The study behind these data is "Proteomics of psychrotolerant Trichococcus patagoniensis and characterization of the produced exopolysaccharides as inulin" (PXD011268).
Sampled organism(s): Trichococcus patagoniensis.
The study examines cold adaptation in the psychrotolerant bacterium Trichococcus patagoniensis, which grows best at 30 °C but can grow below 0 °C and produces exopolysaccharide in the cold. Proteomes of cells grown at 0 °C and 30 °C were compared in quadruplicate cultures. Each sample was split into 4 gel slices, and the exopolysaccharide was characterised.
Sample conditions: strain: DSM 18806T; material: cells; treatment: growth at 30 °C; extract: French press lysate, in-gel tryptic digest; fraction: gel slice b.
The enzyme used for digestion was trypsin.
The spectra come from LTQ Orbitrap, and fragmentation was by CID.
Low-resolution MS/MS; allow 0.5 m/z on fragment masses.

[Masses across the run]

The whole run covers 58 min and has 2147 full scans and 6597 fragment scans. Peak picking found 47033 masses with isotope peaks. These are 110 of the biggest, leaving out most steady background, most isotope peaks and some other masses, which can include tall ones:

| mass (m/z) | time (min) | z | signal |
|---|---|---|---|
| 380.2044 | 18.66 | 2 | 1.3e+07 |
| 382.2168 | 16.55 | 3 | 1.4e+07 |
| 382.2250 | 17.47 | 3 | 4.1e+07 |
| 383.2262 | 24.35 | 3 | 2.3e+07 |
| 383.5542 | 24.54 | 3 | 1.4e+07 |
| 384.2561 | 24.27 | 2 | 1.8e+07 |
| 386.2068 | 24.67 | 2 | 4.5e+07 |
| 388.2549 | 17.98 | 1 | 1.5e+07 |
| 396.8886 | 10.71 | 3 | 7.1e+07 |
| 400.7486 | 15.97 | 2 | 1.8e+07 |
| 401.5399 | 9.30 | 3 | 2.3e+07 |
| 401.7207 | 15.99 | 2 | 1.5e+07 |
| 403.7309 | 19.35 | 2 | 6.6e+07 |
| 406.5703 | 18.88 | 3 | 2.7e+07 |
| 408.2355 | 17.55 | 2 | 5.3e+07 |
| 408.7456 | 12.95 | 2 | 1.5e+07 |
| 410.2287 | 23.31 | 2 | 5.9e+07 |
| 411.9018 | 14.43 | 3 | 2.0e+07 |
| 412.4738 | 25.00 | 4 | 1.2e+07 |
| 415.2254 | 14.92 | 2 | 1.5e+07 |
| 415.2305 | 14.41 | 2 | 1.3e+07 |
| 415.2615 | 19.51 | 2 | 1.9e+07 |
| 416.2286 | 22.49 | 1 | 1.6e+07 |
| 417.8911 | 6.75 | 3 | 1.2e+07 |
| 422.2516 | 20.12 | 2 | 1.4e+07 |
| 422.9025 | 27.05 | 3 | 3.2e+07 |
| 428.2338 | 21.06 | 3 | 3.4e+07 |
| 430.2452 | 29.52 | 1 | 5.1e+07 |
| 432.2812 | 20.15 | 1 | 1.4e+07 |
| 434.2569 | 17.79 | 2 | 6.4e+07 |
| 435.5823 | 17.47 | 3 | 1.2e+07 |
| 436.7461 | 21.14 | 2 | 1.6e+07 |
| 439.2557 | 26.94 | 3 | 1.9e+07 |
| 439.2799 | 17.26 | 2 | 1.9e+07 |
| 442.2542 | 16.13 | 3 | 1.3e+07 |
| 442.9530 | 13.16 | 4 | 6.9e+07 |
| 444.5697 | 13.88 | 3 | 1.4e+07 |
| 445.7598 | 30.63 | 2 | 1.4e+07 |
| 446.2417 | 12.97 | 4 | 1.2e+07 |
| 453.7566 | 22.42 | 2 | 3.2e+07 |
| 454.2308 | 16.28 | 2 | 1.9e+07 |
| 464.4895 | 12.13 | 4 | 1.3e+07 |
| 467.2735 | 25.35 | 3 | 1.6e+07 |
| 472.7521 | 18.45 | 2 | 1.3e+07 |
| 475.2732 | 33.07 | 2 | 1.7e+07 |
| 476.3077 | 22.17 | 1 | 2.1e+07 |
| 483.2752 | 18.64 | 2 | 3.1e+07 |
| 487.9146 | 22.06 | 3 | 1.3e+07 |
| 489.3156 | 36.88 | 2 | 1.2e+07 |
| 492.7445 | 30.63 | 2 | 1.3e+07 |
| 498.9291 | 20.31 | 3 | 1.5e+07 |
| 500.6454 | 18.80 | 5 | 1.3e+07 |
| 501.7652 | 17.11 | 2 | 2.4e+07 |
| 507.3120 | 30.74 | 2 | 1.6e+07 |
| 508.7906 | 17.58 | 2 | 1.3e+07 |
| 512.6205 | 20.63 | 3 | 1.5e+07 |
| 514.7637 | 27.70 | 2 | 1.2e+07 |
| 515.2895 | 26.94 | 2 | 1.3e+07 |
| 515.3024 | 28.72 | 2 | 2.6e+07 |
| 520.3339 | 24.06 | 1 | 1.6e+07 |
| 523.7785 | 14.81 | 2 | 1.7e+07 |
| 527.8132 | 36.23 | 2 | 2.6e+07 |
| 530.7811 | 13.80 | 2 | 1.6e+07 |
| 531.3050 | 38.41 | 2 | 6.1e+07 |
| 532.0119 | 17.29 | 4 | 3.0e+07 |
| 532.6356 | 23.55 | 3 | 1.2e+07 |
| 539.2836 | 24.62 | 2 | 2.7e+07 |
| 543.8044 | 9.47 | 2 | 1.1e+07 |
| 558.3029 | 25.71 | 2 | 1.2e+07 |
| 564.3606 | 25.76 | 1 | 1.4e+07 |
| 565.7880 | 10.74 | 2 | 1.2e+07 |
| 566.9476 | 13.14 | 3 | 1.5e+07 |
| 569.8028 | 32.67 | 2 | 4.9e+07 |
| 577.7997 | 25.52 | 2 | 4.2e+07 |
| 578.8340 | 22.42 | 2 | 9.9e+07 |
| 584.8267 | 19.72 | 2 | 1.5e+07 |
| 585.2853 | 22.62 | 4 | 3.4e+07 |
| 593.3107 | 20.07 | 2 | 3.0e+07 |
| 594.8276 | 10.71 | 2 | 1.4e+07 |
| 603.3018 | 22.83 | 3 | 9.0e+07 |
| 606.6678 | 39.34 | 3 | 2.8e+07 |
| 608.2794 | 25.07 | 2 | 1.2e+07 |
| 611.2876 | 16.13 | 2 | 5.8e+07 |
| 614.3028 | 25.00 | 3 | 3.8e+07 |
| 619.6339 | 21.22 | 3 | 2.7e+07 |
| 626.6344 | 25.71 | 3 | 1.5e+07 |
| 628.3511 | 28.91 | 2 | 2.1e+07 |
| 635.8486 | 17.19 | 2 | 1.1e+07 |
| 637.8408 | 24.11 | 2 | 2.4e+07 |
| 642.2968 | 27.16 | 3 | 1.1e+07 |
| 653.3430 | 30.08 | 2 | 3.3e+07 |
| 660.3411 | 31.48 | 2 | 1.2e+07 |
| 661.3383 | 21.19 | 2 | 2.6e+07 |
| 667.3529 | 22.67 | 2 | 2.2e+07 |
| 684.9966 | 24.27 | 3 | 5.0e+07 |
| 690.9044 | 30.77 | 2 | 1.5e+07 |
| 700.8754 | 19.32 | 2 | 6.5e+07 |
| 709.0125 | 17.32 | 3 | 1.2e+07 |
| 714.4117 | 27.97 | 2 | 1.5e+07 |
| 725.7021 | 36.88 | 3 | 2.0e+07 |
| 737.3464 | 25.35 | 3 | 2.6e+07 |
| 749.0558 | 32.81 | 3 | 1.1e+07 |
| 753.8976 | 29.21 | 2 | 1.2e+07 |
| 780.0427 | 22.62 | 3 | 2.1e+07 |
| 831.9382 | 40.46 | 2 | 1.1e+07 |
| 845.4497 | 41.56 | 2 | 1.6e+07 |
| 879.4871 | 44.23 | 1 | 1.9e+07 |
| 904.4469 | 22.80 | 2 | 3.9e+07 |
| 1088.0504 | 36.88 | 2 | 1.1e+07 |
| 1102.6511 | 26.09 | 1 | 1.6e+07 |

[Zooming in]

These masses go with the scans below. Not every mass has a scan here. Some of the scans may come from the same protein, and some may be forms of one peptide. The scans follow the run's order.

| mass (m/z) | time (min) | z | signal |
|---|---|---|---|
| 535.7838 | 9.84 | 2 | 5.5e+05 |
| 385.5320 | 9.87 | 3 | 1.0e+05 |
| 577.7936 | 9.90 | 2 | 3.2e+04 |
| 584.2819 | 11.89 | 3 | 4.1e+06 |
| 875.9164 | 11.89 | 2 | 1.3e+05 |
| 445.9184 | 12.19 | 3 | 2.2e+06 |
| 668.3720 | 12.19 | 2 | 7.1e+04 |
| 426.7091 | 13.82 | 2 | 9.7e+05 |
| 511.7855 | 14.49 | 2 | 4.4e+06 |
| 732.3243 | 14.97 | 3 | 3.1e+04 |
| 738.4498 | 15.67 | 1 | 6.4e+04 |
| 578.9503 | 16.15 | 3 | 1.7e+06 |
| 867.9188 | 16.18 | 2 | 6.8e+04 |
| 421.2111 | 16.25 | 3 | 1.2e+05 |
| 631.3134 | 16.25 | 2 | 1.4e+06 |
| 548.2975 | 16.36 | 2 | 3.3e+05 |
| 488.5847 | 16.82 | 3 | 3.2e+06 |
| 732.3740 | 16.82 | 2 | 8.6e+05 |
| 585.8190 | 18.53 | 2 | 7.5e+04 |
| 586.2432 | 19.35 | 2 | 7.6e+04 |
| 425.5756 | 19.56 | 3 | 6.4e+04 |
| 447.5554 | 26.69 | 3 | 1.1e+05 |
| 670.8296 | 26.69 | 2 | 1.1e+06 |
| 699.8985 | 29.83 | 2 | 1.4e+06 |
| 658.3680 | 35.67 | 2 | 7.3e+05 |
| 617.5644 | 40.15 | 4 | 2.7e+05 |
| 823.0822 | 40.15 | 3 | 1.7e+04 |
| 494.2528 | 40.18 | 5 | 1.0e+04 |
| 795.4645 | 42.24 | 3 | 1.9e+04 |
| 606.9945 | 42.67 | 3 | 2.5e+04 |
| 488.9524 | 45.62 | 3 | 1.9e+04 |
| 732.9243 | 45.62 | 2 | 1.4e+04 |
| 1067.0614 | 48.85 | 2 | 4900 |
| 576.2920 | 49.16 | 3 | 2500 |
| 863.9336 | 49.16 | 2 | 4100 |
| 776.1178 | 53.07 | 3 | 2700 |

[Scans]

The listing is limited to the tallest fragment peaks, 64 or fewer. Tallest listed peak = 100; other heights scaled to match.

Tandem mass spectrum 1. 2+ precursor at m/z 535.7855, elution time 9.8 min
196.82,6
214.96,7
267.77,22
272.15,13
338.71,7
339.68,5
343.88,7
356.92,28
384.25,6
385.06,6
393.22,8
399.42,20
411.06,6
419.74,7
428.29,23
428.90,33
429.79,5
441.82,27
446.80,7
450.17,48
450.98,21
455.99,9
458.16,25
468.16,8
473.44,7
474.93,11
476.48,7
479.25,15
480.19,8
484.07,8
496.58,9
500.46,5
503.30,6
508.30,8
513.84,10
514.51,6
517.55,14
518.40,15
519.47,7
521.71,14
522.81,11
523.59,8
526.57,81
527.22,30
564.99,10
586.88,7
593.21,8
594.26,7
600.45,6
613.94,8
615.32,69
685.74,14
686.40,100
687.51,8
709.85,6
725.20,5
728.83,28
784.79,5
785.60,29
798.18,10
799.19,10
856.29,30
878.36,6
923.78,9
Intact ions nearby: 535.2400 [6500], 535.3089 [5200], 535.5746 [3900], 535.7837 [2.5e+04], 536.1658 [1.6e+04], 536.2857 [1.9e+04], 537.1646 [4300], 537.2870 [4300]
Leading candidate: LTAVATDSHR [99%]
Protein: Beta sliding clamp (C8U37_11353, A0A2T5IIJ4)
Fragment ions:
m/z 399.42: y3
m/z 615.32: y5
m/z 686.40: y6
m/z 343.88: y6 2+
m/z 785.60: y7
m/z 393.22: y7 2+
m/z 856.29: y8
m/z 428.90: y8 2+
m/z 479.25: y9 2+
m/z 878.36: b9-H2O
m/z 526.57: prec-H2O 2+
m/z 687.51: y6 M+1

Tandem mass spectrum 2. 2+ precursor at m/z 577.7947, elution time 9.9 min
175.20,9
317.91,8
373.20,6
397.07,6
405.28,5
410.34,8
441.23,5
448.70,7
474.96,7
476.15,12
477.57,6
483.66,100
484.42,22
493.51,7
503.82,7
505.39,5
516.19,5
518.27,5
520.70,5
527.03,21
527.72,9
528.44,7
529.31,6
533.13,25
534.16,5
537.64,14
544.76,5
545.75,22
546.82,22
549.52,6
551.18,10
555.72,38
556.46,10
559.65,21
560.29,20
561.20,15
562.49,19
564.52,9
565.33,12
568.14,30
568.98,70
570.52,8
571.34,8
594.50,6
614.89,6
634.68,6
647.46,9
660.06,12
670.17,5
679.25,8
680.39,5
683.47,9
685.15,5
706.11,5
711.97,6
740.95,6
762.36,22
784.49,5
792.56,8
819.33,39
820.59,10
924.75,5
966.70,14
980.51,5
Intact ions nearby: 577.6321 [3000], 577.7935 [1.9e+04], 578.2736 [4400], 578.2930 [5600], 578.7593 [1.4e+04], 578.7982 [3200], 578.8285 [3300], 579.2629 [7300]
Leading candidate: TSFGGKTATER [99%]
Protein: Putative Zn-dependent peptidase (C8U37_10732, A0A2T5ILG3)
Fragment ions:
m/z 175.20: y1
m/z 405.28: y3
m/z 476.15: y4
m/z 762.36: y7
m/z 819.33: y8
m/z 410.34: y8 2+
m/z 966.70: y9
m/z 483.66: y9 2+
m/z 679.25: b7
m/z 980.51: b10
m/z 560.29: b6-H2O or y5-NH3
m/z 568.98: prec-H2O 2+

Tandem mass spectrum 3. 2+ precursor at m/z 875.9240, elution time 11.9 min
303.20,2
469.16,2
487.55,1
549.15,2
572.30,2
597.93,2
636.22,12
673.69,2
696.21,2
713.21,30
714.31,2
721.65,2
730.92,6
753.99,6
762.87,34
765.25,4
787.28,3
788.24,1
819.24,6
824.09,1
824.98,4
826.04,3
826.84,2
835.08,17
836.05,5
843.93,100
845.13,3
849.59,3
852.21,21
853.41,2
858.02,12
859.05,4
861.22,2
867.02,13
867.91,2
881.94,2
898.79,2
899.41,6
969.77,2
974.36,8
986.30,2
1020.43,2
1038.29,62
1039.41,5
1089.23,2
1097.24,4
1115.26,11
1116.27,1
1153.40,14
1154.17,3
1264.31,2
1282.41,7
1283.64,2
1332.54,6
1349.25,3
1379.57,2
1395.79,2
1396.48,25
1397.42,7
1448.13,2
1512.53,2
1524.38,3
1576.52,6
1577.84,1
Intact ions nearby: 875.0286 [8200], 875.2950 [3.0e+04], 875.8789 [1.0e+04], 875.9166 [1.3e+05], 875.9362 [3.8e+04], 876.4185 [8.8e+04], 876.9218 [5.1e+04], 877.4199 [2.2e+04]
Leading candidate: LLKNEDGESESM(ox)VQR [99%]
Protein: Mannose-1-phosphate guanylyltransferase (C8U37_10250, A0A2T5IQ47)
Fragment ions:
m/z 303.20: y2
m/z 549.15: y4
m/z 636.22: y5
m/z 765.25: y6
m/z 852.21: y7
m/z 1038.29: y9
m/z 1153.40: y10
m/z 1282.41: y11
m/z 1396.48: y12
m/z 1524.38: y13
m/z 762.87: y13 2+
m/z 819.24: y14 2+
m/z 713.21: b6
m/z 899.41: b8
m/z 1115.26: b10
m/z 1576.52: b14
m/z 835.08: y7-NH3
m/z 1264.31: y11-H2O
m/z 1379.57: y12-NH3
m/z 1097.24: b10-H2O
m/z 1332.54: b12-NH3
m/z 867.02: prec-H2O 2+
m/z 714.31: b6 M+1
m/z 836.05: y7-NH3 M+1
m/z 853.41: y7 M+1
m/z 1039.41: y9 M+1
m/z 1116.27: b10 M+1
m/z 1397.42: y12 M+1

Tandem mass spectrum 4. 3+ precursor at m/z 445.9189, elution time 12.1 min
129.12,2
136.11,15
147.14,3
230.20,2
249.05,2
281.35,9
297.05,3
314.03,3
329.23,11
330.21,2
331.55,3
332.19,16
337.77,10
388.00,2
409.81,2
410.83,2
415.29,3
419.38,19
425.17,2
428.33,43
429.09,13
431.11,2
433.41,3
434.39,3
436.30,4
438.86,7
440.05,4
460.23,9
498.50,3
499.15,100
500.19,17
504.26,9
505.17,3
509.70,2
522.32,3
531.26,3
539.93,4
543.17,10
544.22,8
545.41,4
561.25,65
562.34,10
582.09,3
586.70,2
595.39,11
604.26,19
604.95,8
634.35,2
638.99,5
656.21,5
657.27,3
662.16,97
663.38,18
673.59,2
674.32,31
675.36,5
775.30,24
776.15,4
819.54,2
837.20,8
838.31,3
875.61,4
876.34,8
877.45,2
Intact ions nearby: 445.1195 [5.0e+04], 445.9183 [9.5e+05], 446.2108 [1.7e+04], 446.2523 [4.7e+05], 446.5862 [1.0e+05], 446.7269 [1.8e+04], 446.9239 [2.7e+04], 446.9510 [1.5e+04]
Leading candidate: RGDVAYITKGQK [99%]
Protein: Mannose-1-phosphate guanylyltransferase (C8U37_10250, A0A2T5IQ47)
Fragment ions:
m/z 147.14: y1
m/z 332.19: y3
m/z 460.23: y4
m/z 561.25: y5
m/z 281.35: y5 2+
m/z 674.32: y6
m/z 337.77: y6 2+
m/z 419.38: y7 2+
m/z 504.26: y9 2+
m/z 428.33: b4
m/z 499.15: b5
m/z 662.16: b6
m/z 331.55: b6 2+
m/z 775.30: b7
m/z 876.34: b8
m/z 438.86: b8 2+
m/z 531.26: b10 2+
m/z 595.39: b11 2+
m/z 543.17: y5-H2O
m/z 136.11: Imm-Y
m/z 500.19: b5 M+1
m/z 562.34: y5 M+1
m/z 675.36: y6 M+1
m/z 776.15: b7 M+1
m/z 877.45: b8 M+1

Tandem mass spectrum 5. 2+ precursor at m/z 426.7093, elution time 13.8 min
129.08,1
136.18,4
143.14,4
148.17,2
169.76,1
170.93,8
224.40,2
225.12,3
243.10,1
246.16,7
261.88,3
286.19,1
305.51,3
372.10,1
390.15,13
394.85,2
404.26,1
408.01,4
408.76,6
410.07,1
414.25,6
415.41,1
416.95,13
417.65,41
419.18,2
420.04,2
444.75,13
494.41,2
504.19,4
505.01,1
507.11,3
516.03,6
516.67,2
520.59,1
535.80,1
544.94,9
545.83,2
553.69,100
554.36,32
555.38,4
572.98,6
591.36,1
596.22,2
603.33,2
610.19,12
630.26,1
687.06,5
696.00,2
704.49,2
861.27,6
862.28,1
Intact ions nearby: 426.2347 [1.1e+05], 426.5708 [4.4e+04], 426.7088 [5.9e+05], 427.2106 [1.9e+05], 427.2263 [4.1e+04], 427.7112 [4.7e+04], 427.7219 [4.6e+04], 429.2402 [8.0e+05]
Leading candidate: ELGYKGGE [99%]
Protein: ATP synthase subunit beta (atpD, A0A2T5IN88)
Fragment ions:
m/z 261.88: y3
m/z 390.15: y4
m/z 610.19: y6
m/z 305.51: y6 2+
m/z 225.12: b2-H2O
m/z 417.65: prec-H2O 2+
m/z 136.18: Imm-Y

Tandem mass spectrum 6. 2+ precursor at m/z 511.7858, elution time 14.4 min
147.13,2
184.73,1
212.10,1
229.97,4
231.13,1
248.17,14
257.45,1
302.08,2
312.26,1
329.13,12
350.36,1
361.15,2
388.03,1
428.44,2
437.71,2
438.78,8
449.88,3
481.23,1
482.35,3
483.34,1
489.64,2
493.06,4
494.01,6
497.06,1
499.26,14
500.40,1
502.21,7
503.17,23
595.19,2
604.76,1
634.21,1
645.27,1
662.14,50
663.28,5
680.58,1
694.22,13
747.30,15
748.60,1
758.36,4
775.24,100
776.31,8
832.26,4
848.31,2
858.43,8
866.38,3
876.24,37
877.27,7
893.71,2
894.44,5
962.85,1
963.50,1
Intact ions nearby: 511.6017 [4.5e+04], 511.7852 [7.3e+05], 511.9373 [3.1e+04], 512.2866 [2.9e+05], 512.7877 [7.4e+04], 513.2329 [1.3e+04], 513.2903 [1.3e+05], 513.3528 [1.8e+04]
Relative to scan 4, the neutral mass is about 313.18 Da lighter. Recurring here: scan 4's b5, b6, b7, b8 and b8 2+. Shifted by that mass: scan 4's y5 to 248.17 (y2 here), y6 to 361.15 (y3 here).
Leading candidate: RGDVAYITK [99%]
Protein: Mannose-1-phosphate guanylyltransferase (C8U37_10250, A0A2T5IQ47)
Fragment ions:
m/z 248.17: y2
m/z 361.15: y3
m/z 694.22: y6
m/z 866.38: y8
m/z 329.13: b3
m/z 499.26: b5
m/z 662.14: b6
m/z 775.24: b7
m/z 876.24: b8
m/z 438.78: b8 2+
m/z 229.97: y2-H2O
m/z 758.36: b7-NH3
m/z 858.43: b8-H2O
m/z 747.30: a7
m/z 500.40: b5 M+1
m/z 663.28: b6 M+1
m/z 776.31: b7 M+1
m/z 877.27: b8 M+1

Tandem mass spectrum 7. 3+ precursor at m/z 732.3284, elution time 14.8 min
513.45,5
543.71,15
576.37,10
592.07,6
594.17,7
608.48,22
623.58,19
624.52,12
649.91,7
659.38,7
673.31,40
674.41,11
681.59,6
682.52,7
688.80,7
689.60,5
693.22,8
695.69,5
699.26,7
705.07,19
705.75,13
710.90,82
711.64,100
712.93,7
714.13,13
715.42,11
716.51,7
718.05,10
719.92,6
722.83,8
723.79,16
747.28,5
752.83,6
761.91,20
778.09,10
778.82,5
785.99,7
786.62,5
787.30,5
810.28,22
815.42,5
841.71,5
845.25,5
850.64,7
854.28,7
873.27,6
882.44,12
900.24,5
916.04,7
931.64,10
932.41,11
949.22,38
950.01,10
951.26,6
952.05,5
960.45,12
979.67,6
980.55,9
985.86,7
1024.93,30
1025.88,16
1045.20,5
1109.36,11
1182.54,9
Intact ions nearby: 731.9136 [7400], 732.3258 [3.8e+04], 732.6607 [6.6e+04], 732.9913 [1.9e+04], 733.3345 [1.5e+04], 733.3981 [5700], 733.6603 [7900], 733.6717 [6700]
Leading candidate: TREGNDLYHEM(ox)QESGVGEK [99%]
Protein: ATP synthase subunit beta (atpD, A0A2T5IN88)
Fragment ions:
m/z 576.37: y6
m/z 1109.36: y10
m/z 623.58: y11 2+
m/z 705.75: y12 2+
m/z 761.91: y13 2+
m/z 673.31: b6
m/z 949.22: b8
m/z 543.71: b9 2+
m/z 608.48: b10 2+
m/z 882.44: b15 2+
m/z 1024.93: b18 2+
m/z 810.28: b13 2+ or y14-H2O 2+
m/z 960.45: b17 2+ or y17-H2O 2+
m/z 674.41: b6 M+1

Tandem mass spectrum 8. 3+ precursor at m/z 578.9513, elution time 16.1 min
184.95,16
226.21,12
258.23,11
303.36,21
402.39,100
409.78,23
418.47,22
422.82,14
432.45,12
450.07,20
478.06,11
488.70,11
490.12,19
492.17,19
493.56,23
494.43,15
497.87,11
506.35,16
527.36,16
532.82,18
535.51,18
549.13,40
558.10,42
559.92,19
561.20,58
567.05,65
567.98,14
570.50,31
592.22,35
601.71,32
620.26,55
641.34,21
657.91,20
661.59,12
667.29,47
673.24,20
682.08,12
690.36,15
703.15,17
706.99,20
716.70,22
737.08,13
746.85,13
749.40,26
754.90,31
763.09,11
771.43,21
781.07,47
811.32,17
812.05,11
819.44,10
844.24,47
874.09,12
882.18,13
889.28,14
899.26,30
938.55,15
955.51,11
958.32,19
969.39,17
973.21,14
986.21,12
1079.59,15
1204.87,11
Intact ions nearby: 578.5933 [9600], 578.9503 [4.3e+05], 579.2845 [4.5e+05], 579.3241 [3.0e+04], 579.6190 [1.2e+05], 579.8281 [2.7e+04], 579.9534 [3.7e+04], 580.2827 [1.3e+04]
Compared with scan 3, the neutral mass is about 16.00 Da lighter. The peaks in common include scan 3's y2. Shifted by that mass, divided by the ion's charge: scan 3's y5 to 620.26, y6 to 749.40, y13 2+ to 754.90, y14 2+ to 811.32.
Leading candidate: LLKNEDGESESMVQR [99%]
Protein: Mannose-1-phosphate guanylyltransferase (C8U37_10250, A0A2T5IQ47)
Fragment ions:
m/z 303.36: y2
m/z 402.39: y3
m/z 620.26: y5
m/z 749.40: y6
m/z 754.90: y13 2+
m/z 811.32: y14 2+
m/z 558.10: b10 2+
m/z 601.71: b11 2+
m/z 667.29: b12 2+
m/z 781.07: b14 2+

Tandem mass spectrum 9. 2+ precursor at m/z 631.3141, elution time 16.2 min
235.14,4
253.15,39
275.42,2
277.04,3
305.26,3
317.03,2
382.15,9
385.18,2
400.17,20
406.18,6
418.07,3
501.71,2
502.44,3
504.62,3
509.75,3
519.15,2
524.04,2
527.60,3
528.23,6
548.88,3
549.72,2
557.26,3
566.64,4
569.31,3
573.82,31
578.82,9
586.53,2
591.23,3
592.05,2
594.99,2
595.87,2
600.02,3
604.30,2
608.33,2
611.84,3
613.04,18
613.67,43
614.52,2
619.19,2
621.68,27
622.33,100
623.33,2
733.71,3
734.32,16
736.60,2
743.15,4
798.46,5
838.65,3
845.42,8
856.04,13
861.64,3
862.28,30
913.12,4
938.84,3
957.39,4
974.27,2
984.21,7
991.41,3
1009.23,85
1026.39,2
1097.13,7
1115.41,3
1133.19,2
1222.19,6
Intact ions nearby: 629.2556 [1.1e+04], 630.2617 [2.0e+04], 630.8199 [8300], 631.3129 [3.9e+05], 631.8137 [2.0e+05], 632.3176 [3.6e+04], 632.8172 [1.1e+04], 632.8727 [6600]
Leading candidate: DHFQTNITSAK [99%]
Protein: Beta sliding clamp (C8U37_11353, A0A2T5IIJ4)
Fragment ions:
m/z 305.26: y3
m/z 406.18: y4
m/z 734.32: y7
m/z 862.28: y8
m/z 1009.23: y9
m/z 573.82: y10 2+
m/z 253.15: b2
m/z 400.17: b3
m/z 528.23: b4
m/z 743.15: b6
m/z 856.04: b7
m/z 957.39: b8
m/z 1115.41: b10
m/z 845.42: y8-NH3
m/z 991.41: y9-H2O
m/z 235.14: b2-H2O
m/z 382.15: b3-H2O
m/z 1026.39: b9-H2O
m/z 622.33: prec-H2O 2+

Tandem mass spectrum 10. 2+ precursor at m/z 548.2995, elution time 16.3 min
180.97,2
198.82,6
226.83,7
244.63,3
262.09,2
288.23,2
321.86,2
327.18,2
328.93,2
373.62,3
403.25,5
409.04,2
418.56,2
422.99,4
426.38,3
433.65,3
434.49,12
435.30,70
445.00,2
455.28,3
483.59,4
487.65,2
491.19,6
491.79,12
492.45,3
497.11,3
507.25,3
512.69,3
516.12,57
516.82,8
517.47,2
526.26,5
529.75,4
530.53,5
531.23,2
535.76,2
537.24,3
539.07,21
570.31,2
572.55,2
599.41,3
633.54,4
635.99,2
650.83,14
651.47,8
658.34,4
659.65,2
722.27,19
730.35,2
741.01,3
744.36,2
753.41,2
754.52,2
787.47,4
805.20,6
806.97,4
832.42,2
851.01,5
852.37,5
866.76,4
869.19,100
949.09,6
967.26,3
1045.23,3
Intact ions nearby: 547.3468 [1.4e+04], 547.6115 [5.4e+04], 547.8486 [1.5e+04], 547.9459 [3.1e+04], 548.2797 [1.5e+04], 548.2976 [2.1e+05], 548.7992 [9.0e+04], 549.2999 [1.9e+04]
Leading candidate: IIFANKM(ox)DK [99%]
Protein: Elongation factor G (fusA, A0A2T5IP98)
Fragment ions:
m/z 409.04: y3
m/z 650.83: y5
m/z 722.27: y6
m/z 869.19: y7
m/z 435.30: y7 2+
m/z 491.79: y8 2+
m/z 226.83: b2
m/z 445.00: b4
m/z 949.09: b8
m/z 198.82: a2
m/z 539.07: prec-H2O 2+

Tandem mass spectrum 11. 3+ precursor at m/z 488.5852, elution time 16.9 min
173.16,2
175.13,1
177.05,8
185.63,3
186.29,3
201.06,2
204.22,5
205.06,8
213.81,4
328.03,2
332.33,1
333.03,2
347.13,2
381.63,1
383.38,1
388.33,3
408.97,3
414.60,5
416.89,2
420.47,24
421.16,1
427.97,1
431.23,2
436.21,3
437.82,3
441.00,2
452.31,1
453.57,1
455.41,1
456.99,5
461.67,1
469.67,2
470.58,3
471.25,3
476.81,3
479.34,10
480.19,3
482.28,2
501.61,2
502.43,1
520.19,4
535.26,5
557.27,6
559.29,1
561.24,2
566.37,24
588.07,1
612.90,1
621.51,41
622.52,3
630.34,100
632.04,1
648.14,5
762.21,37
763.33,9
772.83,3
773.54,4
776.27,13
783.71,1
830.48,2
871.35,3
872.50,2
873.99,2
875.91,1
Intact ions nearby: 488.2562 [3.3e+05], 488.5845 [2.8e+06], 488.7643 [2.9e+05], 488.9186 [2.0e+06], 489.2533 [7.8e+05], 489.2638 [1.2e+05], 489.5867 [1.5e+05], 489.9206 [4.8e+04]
Leading candidate: GFQEKPSETLAEK [99%]
Protein: Mannose-1-phosphate guanylyltransferase (C8U37_10250, A0A2T5IQ47)
Fragment ions:
m/z 347.13: y3
m/z 561.24: y5
m/z 437.82: y8 2+
m/z 566.37: y10 2+
m/z 630.34: y11 2+
m/z 420.47: y11 3+
m/z 205.06: b2
m/z 621.51: y11-H2O 2+
m/z 177.05: a2

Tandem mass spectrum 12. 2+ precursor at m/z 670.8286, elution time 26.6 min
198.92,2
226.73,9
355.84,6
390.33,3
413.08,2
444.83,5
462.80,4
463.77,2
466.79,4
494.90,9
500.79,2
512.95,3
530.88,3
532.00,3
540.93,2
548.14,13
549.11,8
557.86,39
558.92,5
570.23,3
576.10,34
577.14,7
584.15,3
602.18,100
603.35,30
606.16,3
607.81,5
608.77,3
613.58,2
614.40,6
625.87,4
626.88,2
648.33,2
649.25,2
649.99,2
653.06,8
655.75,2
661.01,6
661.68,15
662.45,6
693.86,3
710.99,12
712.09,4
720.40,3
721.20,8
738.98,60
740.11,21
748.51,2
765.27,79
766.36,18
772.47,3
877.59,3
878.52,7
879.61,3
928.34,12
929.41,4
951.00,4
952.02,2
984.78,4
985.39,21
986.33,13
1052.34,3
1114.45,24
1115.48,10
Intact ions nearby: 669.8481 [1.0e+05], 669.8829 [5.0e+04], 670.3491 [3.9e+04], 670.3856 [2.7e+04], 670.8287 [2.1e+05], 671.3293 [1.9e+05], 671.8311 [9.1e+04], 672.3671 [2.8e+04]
Leading candidate: LLEGYYPDTNR [99%]
Protein: Beta sliding clamp (C8U37_11353, A0A2T5IIJ4)
Fragment ions:
m/z 602.18: y5
m/z 765.27: y6
m/z 928.34: y7
m/z 985.39: y8
m/z 1114.45: y9
m/z 557.86: y9 2+
m/z 413.08: b4
m/z 576.10: b5
m/z 738.98: b6
m/z 1052.34: b9
m/z 584.15: y5-H2O
m/z 721.20: b6-H2O
m/z 548.14: a5
m/z 661.68: prec-H2O 2+
m/z 577.14: b5 M+1
m/z 603.35: y5 M+1
m/z 740.11: b6 M+1
m/z 766.36: y6 M+1
m/z 929.41: y7 M+1
m/z 986.33: y8 M+1
m/z 1115.48: y9 M+1

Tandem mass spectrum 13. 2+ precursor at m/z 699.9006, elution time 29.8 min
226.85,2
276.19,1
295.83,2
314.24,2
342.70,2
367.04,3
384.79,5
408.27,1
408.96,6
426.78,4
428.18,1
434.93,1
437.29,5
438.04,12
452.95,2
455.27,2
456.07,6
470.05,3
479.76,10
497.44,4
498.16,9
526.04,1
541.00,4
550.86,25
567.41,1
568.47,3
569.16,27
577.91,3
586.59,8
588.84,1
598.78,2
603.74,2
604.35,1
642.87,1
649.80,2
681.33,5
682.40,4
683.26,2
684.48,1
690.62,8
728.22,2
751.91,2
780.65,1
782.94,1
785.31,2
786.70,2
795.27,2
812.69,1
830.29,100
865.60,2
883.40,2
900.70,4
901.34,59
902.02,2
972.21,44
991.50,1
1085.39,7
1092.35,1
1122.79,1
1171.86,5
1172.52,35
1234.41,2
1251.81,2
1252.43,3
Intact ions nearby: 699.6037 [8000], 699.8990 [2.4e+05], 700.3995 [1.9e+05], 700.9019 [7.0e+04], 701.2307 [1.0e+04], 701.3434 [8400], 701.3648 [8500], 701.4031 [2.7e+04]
Leading candidate: IISIAAPESQLEK [99%]
Protein: Beta sliding clamp (C8U37_11353, A0A2T5IIJ4)
Fragment ions:
m/z 367.04: y6 2+
m/z 830.29: y7
m/z 901.34: y8
m/z 972.21: y9
m/z 1085.39: y10
m/z 1172.52: y11
m/z 586.59: y11 2+
m/z 314.24: b3
m/z 498.16: b5
m/z 569.16: b6
m/z 795.27: b8
m/z 1252.43: b12

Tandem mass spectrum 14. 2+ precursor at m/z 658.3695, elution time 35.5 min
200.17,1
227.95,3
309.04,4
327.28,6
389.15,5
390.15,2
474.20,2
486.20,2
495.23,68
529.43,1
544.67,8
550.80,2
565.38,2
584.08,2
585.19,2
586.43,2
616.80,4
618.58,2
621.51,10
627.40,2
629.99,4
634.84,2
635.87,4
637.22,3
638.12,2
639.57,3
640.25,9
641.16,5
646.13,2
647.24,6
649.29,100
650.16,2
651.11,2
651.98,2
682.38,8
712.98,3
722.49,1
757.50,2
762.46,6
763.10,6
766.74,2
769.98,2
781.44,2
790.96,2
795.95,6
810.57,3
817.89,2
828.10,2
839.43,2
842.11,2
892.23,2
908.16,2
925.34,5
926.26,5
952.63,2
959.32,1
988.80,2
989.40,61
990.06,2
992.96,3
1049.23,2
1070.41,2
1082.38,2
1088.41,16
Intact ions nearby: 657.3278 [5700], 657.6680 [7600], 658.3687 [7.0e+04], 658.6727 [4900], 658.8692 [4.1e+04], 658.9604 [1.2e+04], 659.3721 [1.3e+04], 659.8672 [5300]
Leading candidate: QVVPPLTEAFSK [90%]
Protein: Probable manganese-dependent inorganic pyrophosphatase (ppaC, A0A2T5IKW1)
Fragment ions:
m/z 682.38: y6
m/z 892.23: y8
m/z 989.40: y9
m/z 495.23: y9 2+
m/z 1088.41: y10
m/z 544.67: y10 2+
m/z 227.95: b2
m/z 327.28: b3
m/z 309.04: b3-H2O
m/z 649.29: prec-H2O 2+

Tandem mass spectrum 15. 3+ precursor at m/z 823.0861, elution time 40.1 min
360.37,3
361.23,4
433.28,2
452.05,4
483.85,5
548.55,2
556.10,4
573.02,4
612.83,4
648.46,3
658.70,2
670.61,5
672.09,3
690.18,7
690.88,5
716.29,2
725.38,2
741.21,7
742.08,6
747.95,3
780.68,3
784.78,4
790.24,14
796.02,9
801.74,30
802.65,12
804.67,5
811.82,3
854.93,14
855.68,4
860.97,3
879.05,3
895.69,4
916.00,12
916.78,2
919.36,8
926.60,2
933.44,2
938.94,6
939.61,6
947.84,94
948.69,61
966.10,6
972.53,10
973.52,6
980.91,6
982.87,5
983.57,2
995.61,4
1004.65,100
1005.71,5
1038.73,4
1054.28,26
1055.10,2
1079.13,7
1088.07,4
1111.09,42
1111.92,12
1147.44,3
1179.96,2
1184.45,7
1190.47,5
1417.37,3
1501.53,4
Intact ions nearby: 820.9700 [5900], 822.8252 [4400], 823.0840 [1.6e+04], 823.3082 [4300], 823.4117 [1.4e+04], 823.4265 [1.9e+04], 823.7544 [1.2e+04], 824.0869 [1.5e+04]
Leading candidate: VFNVLGETIDLKGDM(ox)PEDFRR [99%]
Protein: ATP synthase subunit beta (atpD, A0A2T5IN88)
Fragment ions:
m/z 747.95: y12 2+
m/z 804.67: y13 2+
m/z 854.93: y14 2+
m/z 919.36: y15 2+
m/z 947.84: y16 2+
m/z 1004.65: y17 2+
m/z 1054.28: y18 2+
m/z 1111.09: y19 2+
m/z 790.24: y20 3+
m/z 361.23: b3

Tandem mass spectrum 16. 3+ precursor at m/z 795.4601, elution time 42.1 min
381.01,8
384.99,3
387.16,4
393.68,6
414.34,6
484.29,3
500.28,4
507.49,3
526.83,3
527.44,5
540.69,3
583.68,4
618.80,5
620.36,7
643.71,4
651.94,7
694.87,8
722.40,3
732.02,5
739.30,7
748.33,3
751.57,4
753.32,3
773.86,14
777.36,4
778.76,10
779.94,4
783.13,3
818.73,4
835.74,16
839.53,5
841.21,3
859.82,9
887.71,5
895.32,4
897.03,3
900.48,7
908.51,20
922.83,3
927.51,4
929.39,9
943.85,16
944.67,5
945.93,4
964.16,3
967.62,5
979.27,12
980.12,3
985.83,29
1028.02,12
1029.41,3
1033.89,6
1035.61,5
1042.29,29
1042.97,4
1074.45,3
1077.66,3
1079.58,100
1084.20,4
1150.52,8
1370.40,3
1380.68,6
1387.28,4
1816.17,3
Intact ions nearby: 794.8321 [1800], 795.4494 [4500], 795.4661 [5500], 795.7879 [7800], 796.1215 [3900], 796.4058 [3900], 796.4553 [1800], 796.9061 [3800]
Against scan 13, the neutral mass is about 985.57 Da heavier. Moved by the same mass, divided by the ion's charge: scan 13's y6 2+ to 859.82 (y15 2+ here), y7 to 1816.17 (y16 here), y11 2+ to 1079.58 (y20 2+ here).
Leading candidate: IISIAAPESQLEKTYNVIIPGK [99%]
Protein: Beta sliding clamp (C8U37_11353, A0A2T5IIJ4)
Fragment ions:
m/z 414.34: y4
m/z 527.44: y5
m/z 859.82: y15 2+
m/z 1816.17: y16
m/z 908.51: y16 2+
m/z 943.85: y17 2+
m/z 979.27: y18 2+
m/z 1079.58: y20 2+
m/z 1380.68: b13
m/z 929.39: b17 2+
m/z 985.83: b18 2+
m/z 1042.29: b19 2+
m/z 722.40: y7-H2O
m/z 1028.02: y19-NH3 2+
m/z 777.36: b8-H2O

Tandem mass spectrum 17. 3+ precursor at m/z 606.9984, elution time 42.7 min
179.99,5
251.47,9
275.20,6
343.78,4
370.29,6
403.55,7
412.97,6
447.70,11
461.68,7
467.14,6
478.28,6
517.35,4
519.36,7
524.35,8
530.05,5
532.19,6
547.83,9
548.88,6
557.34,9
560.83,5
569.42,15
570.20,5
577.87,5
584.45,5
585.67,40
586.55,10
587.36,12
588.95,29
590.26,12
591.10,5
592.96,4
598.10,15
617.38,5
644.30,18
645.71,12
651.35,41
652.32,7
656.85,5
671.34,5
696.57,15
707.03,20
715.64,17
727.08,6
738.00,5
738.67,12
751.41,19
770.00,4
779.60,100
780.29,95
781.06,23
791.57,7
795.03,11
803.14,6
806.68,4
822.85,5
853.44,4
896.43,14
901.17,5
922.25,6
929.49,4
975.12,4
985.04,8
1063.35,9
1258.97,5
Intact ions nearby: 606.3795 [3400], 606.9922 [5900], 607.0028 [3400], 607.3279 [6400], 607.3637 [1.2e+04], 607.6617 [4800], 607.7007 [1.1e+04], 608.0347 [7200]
Leading candidate: LM(ox)GAEPGDLLVFVADKK [99%]
Protein: Aspartate--tRNA ligase (aspS, A0A2T5IKC0)
Fragment ions:
m/z 275.20: y2
m/z 806.68: y7
m/z 651.35: y12 2+
m/z 751.41: y14 2+
m/z 779.60: y15 2+
m/z 853.44: y16 2+
m/z 569.42: y16 3+
m/z 715.64: b14 2+
m/z 547.83: b11-H2O 2+
m/z 587.36: a6
m/z 644.30: a7

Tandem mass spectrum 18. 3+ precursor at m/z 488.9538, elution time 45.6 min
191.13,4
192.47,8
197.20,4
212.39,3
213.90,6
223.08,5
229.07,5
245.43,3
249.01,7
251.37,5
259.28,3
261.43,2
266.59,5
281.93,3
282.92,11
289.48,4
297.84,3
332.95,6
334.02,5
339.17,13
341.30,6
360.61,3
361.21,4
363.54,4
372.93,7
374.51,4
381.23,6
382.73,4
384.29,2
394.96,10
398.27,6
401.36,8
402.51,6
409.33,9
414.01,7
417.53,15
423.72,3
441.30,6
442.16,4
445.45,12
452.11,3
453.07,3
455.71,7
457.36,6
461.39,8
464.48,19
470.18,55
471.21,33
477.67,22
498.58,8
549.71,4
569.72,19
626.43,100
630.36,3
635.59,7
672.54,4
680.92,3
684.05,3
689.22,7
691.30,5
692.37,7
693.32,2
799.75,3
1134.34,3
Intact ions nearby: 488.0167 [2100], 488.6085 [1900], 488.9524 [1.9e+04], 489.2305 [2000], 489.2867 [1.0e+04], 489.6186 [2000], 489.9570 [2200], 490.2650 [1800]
Leading candidate: NVIVEHIESLIAK [95%]
Protein: UDP-N-acetylglucosamine 1-carboxyvinyltransferase (murA, A0A2T5IF24)
Fragment ions:
m/z 569.72: y10 2+
m/z 626.43: y11 2+
m/z 692.37: b6
m/z 409.33: b4-NH3
m/z 693.32: b6 M+1

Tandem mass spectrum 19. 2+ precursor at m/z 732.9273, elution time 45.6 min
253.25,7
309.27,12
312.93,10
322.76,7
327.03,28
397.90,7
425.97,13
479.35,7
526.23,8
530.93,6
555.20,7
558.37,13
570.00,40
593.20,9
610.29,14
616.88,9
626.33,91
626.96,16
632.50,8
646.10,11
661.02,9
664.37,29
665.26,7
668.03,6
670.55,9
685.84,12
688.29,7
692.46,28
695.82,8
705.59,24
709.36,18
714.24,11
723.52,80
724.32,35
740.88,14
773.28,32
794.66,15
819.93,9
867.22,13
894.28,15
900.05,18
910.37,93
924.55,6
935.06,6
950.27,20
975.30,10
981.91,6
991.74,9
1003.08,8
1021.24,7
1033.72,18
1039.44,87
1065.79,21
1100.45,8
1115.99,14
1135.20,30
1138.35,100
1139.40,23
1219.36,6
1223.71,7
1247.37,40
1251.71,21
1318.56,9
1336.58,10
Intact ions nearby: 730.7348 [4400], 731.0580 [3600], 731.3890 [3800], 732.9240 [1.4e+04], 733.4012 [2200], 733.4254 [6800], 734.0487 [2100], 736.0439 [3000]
Same neutral mass as scan 18, in a different charge state and at about the same time. Recurring here: that scan's b6, y10 2+ and y11 2+.
Leading candidate: NVIVEHIESLIAK [99%]
Protein: UDP-N-acetylglucosamine 1-carboxyvinyltransferase (murA, A0A2T5IF24)
Fragment ions:
m/z 773.28: y7
m/z 910.37: y8
m/z 1039.44: y9
m/z 1138.35: y10
m/z 570.00: y10 2+
m/z 1251.71: y11
m/z 626.33: y11 2+
m/z 327.03: b3
m/z 425.97: b4
m/z 555.20: b5
m/z 692.46: b6
m/z 1247.37: b11
m/z 1318.56: b12
m/z 312.93: y3-H2O
m/z 723.52: prec-H2O 2+
m/z 1139.40: y10 M+1

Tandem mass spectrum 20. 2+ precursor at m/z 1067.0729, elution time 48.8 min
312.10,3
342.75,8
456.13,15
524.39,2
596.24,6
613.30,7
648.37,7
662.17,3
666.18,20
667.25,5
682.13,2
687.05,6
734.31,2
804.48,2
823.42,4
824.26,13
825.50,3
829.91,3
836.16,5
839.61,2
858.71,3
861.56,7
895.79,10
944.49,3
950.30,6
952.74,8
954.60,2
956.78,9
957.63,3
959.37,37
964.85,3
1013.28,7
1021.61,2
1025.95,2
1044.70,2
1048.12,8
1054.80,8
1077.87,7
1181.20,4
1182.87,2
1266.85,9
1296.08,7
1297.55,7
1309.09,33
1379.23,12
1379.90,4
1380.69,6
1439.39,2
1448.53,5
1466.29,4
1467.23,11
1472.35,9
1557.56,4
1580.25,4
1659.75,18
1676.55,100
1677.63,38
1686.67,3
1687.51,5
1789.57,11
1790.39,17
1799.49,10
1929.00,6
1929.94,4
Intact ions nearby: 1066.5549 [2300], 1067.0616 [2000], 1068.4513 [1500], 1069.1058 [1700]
Leading candidate: no confident match

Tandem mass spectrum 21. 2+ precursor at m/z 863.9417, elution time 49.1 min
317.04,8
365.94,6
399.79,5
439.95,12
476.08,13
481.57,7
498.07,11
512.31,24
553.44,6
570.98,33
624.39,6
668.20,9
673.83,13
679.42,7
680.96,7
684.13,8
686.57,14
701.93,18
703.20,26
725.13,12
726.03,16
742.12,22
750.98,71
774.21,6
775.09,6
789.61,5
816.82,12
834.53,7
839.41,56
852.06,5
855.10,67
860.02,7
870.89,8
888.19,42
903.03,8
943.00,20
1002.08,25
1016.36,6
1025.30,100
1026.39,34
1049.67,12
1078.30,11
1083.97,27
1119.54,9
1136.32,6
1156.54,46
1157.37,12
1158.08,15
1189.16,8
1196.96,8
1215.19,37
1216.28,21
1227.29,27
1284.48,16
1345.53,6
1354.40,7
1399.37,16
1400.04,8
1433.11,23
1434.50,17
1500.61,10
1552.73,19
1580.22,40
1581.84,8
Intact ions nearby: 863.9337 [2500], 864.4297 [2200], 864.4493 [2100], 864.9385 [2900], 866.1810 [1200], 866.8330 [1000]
Leading candidate: LITDGAMWNGGVFAFK [99%]
Protein: Mannose-1-phosphate guanylyltransferase (C8U37_10250, A0A2T5IQ47)
Fragment ions:
m/z 668.20: y6
m/z 725.13: y7
m/z 839.41: y8
m/z 1025.30: y9
m/z 1156.54: y10
m/z 1227.29: y11
m/z 1284.48: y12
m/z 1399.37: y13
m/z 1500.61: y14
m/z 750.98: y14 2+
m/z 570.98: b6
m/z 701.93: b7
m/z 888.19: b8
m/z 1002.08: b9
m/z 1215.19: b12
m/z 684.13: b7-H2O
m/z 1345.53: b13-NH3
m/z 855.10: prec-H2O 2+
m/z 1026.39: y9 M+1
m/z 1157.37: y10 M+1
m/z 1216.28: b12 M+1

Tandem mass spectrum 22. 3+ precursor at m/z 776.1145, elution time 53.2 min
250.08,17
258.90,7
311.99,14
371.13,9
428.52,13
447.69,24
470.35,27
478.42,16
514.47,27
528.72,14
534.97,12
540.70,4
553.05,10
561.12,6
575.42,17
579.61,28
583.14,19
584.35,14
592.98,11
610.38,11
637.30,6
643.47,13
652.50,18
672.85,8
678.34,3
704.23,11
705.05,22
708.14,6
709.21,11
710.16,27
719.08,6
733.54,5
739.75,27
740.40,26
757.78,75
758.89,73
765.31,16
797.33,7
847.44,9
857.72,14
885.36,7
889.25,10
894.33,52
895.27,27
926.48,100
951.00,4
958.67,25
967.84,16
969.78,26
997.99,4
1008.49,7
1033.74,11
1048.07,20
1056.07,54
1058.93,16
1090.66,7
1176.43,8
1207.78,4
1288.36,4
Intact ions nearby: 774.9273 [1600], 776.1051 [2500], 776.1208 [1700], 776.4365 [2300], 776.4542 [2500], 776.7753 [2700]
Leading candidate: TLPYPGFATDLQQPLTPLLLK [90%]
Protein: UDP-N-acetylglucosamine 1-carboxyvinyltransferase (murA, A0A2T5IF24)
Fragment ions:
m/z 797.33: y7
m/z 894.33: y8
m/z 740.40: y13 2+
m/z 926.48: y17 2+
m/z 1008.49: y18 2+
m/z 311.99: b3
m/z 847.44: b8
m/z 1176.43: b11
m/z 765.31: b14 2+
m/z 1090.66: b20 2+
m/z 708.14: b13-H2O 2+
m/z 895.27: y8 M+1

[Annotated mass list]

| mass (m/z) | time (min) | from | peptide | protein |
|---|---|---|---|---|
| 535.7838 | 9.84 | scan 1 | LTAVATDSHR | Beta sliding clamp (A0A2T5IIJ4) |
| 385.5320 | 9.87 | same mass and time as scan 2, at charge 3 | TSFGGKTATER | Putative Zn-dependent peptidase (A0A2T5ILG3) |
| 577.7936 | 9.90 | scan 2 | TSFGGKTATER | Putative Zn-dependent peptidase (A0A2T5ILG3) |
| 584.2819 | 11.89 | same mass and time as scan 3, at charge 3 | LLKNEDGESESM(ox)VQR | Mannose-1-phosphate guanylyltransferase (A0A2T5IQ47) |
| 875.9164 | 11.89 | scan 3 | LLKNEDGESESM(ox)VQR | Mannose-1-phosphate guanylyltransferase (A0A2T5IQ47) |
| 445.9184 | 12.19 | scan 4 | RGDVAYITKGQK | Mannose-1-phosphate guanylyltransferase (A0A2T5IQ47) |
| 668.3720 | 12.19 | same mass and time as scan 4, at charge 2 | RGDVAYITKGQK | Mannose-1-phosphate guanylyltransferase (A0A2T5IQ47) |
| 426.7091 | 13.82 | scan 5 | ELGYKGGE | atpD |
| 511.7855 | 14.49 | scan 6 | RGDVAYITK | Mannose-1-phosphate guanylyltransferase (A0A2T5IQ47) |
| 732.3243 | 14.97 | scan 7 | TREGNDLYHEM(ox)QESGVGEK | atpD |
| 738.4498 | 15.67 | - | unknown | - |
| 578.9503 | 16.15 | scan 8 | LLKNEDGESESMVQR | Mannose-1-phosphate guanylyltransferase (A0A2T5IQ47) |
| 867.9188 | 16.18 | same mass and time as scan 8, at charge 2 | LLKNEDGESESMVQR | Mannose-1-phosphate guanylyltransferase (A0A2T5IQ47) |
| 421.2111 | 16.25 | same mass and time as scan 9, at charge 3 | DHFQTNITSAK | Beta sliding clamp (A0A2T5IIJ4) |
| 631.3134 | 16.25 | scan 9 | DHFQTNITSAK | Beta sliding clamp (A0A2T5IIJ4) |
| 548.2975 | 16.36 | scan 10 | IIFANKM(ox)DK | fusA |
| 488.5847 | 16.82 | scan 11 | GFQEKPSETLAEK | Mannose-1-phosphate guanylyltransferase (A0A2T5IQ47) |
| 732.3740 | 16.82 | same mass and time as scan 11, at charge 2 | GFQEKPSETLAEK | Mannose-1-phosphate guanylyltransferase (A0A2T5IQ47) |
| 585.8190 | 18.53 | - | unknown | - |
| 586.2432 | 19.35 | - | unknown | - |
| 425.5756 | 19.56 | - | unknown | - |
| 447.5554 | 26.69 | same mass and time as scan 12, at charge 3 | LLEGYYPDTNR | Beta sliding clamp (A0A2T5IIJ4) |
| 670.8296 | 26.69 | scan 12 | LLEGYYPDTNR | Beta sliding clamp (A0A2T5IIJ4) |
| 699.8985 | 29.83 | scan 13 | IISIAAPESQLEK | Beta sliding clamp (A0A2T5IIJ4) |
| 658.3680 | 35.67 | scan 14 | QVVPPLTEAFSK | ppaC |
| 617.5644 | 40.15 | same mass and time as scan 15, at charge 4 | VFNVLGETIDLKGDM(ox)PEDFRR | atpD |
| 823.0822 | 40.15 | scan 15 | VFNVLGETIDLKGDM(ox)PEDFRR | atpD |
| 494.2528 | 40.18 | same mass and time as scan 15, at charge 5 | VFNVLGETIDLKGDM(ox)PEDFRR | atpD |
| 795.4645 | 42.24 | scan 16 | IISIAAPESQLEKTYNVIIPGK | Beta sliding clamp (A0A2T5IIJ4) |
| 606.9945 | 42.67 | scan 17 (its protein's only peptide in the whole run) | LM(ox)GAEPGDLLVFVADKK | aspS (rests on one peptide) |
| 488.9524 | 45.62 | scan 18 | NVIVEHIESLIAK | murA |
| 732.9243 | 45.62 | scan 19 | NVIVEHIESLIAK | murA |
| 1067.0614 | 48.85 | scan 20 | unknown | - |
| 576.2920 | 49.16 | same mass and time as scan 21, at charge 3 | LITDGAMWNGGVFAFK | Mannose-1-phosphate guanylyltransferase (A0A2T5IQ47) |
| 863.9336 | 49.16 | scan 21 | LITDGAMWNGGVFAFK | Mannose-1-phosphate guanylyltransferase (A0A2T5IQ47) |
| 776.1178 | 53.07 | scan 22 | TLPYPGFATDLQQPLTPLLLK | murA |

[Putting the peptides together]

- Scans 1, 9, 12, 13 and 16: 5 peptides of Beta sliding clamp (C8U37_11353, A0A2T5IIJ4). These scans cover residues 99-109, 173-182, 187-208 and 245-255 of its 383 residues.
- Scans 3, 4, 6, 8, 11 and 21: 5 peptides of Mannose-1-phosphate guanylyltransferase (C8U37_10250, A0A2T5IQ47). These scans cover residues 29-43, 170-198 and 398-409 of its 442 residues.
- Scans 5, 7 and 15: 3 peptides of ATP synthase subunit beta (atpD, A0A2T5IN88). These scans cover residues 97-117, 194-212 and 470-477 of its 477 residues.
- Scans 18, 19 and 22: 2 peptides of UDP-N-acetylglucosamine 1-carboxyvinyltransferase (murA, A0A2T5IF24). These scans cover residues 257-269 and 299-319 of its 423 residues.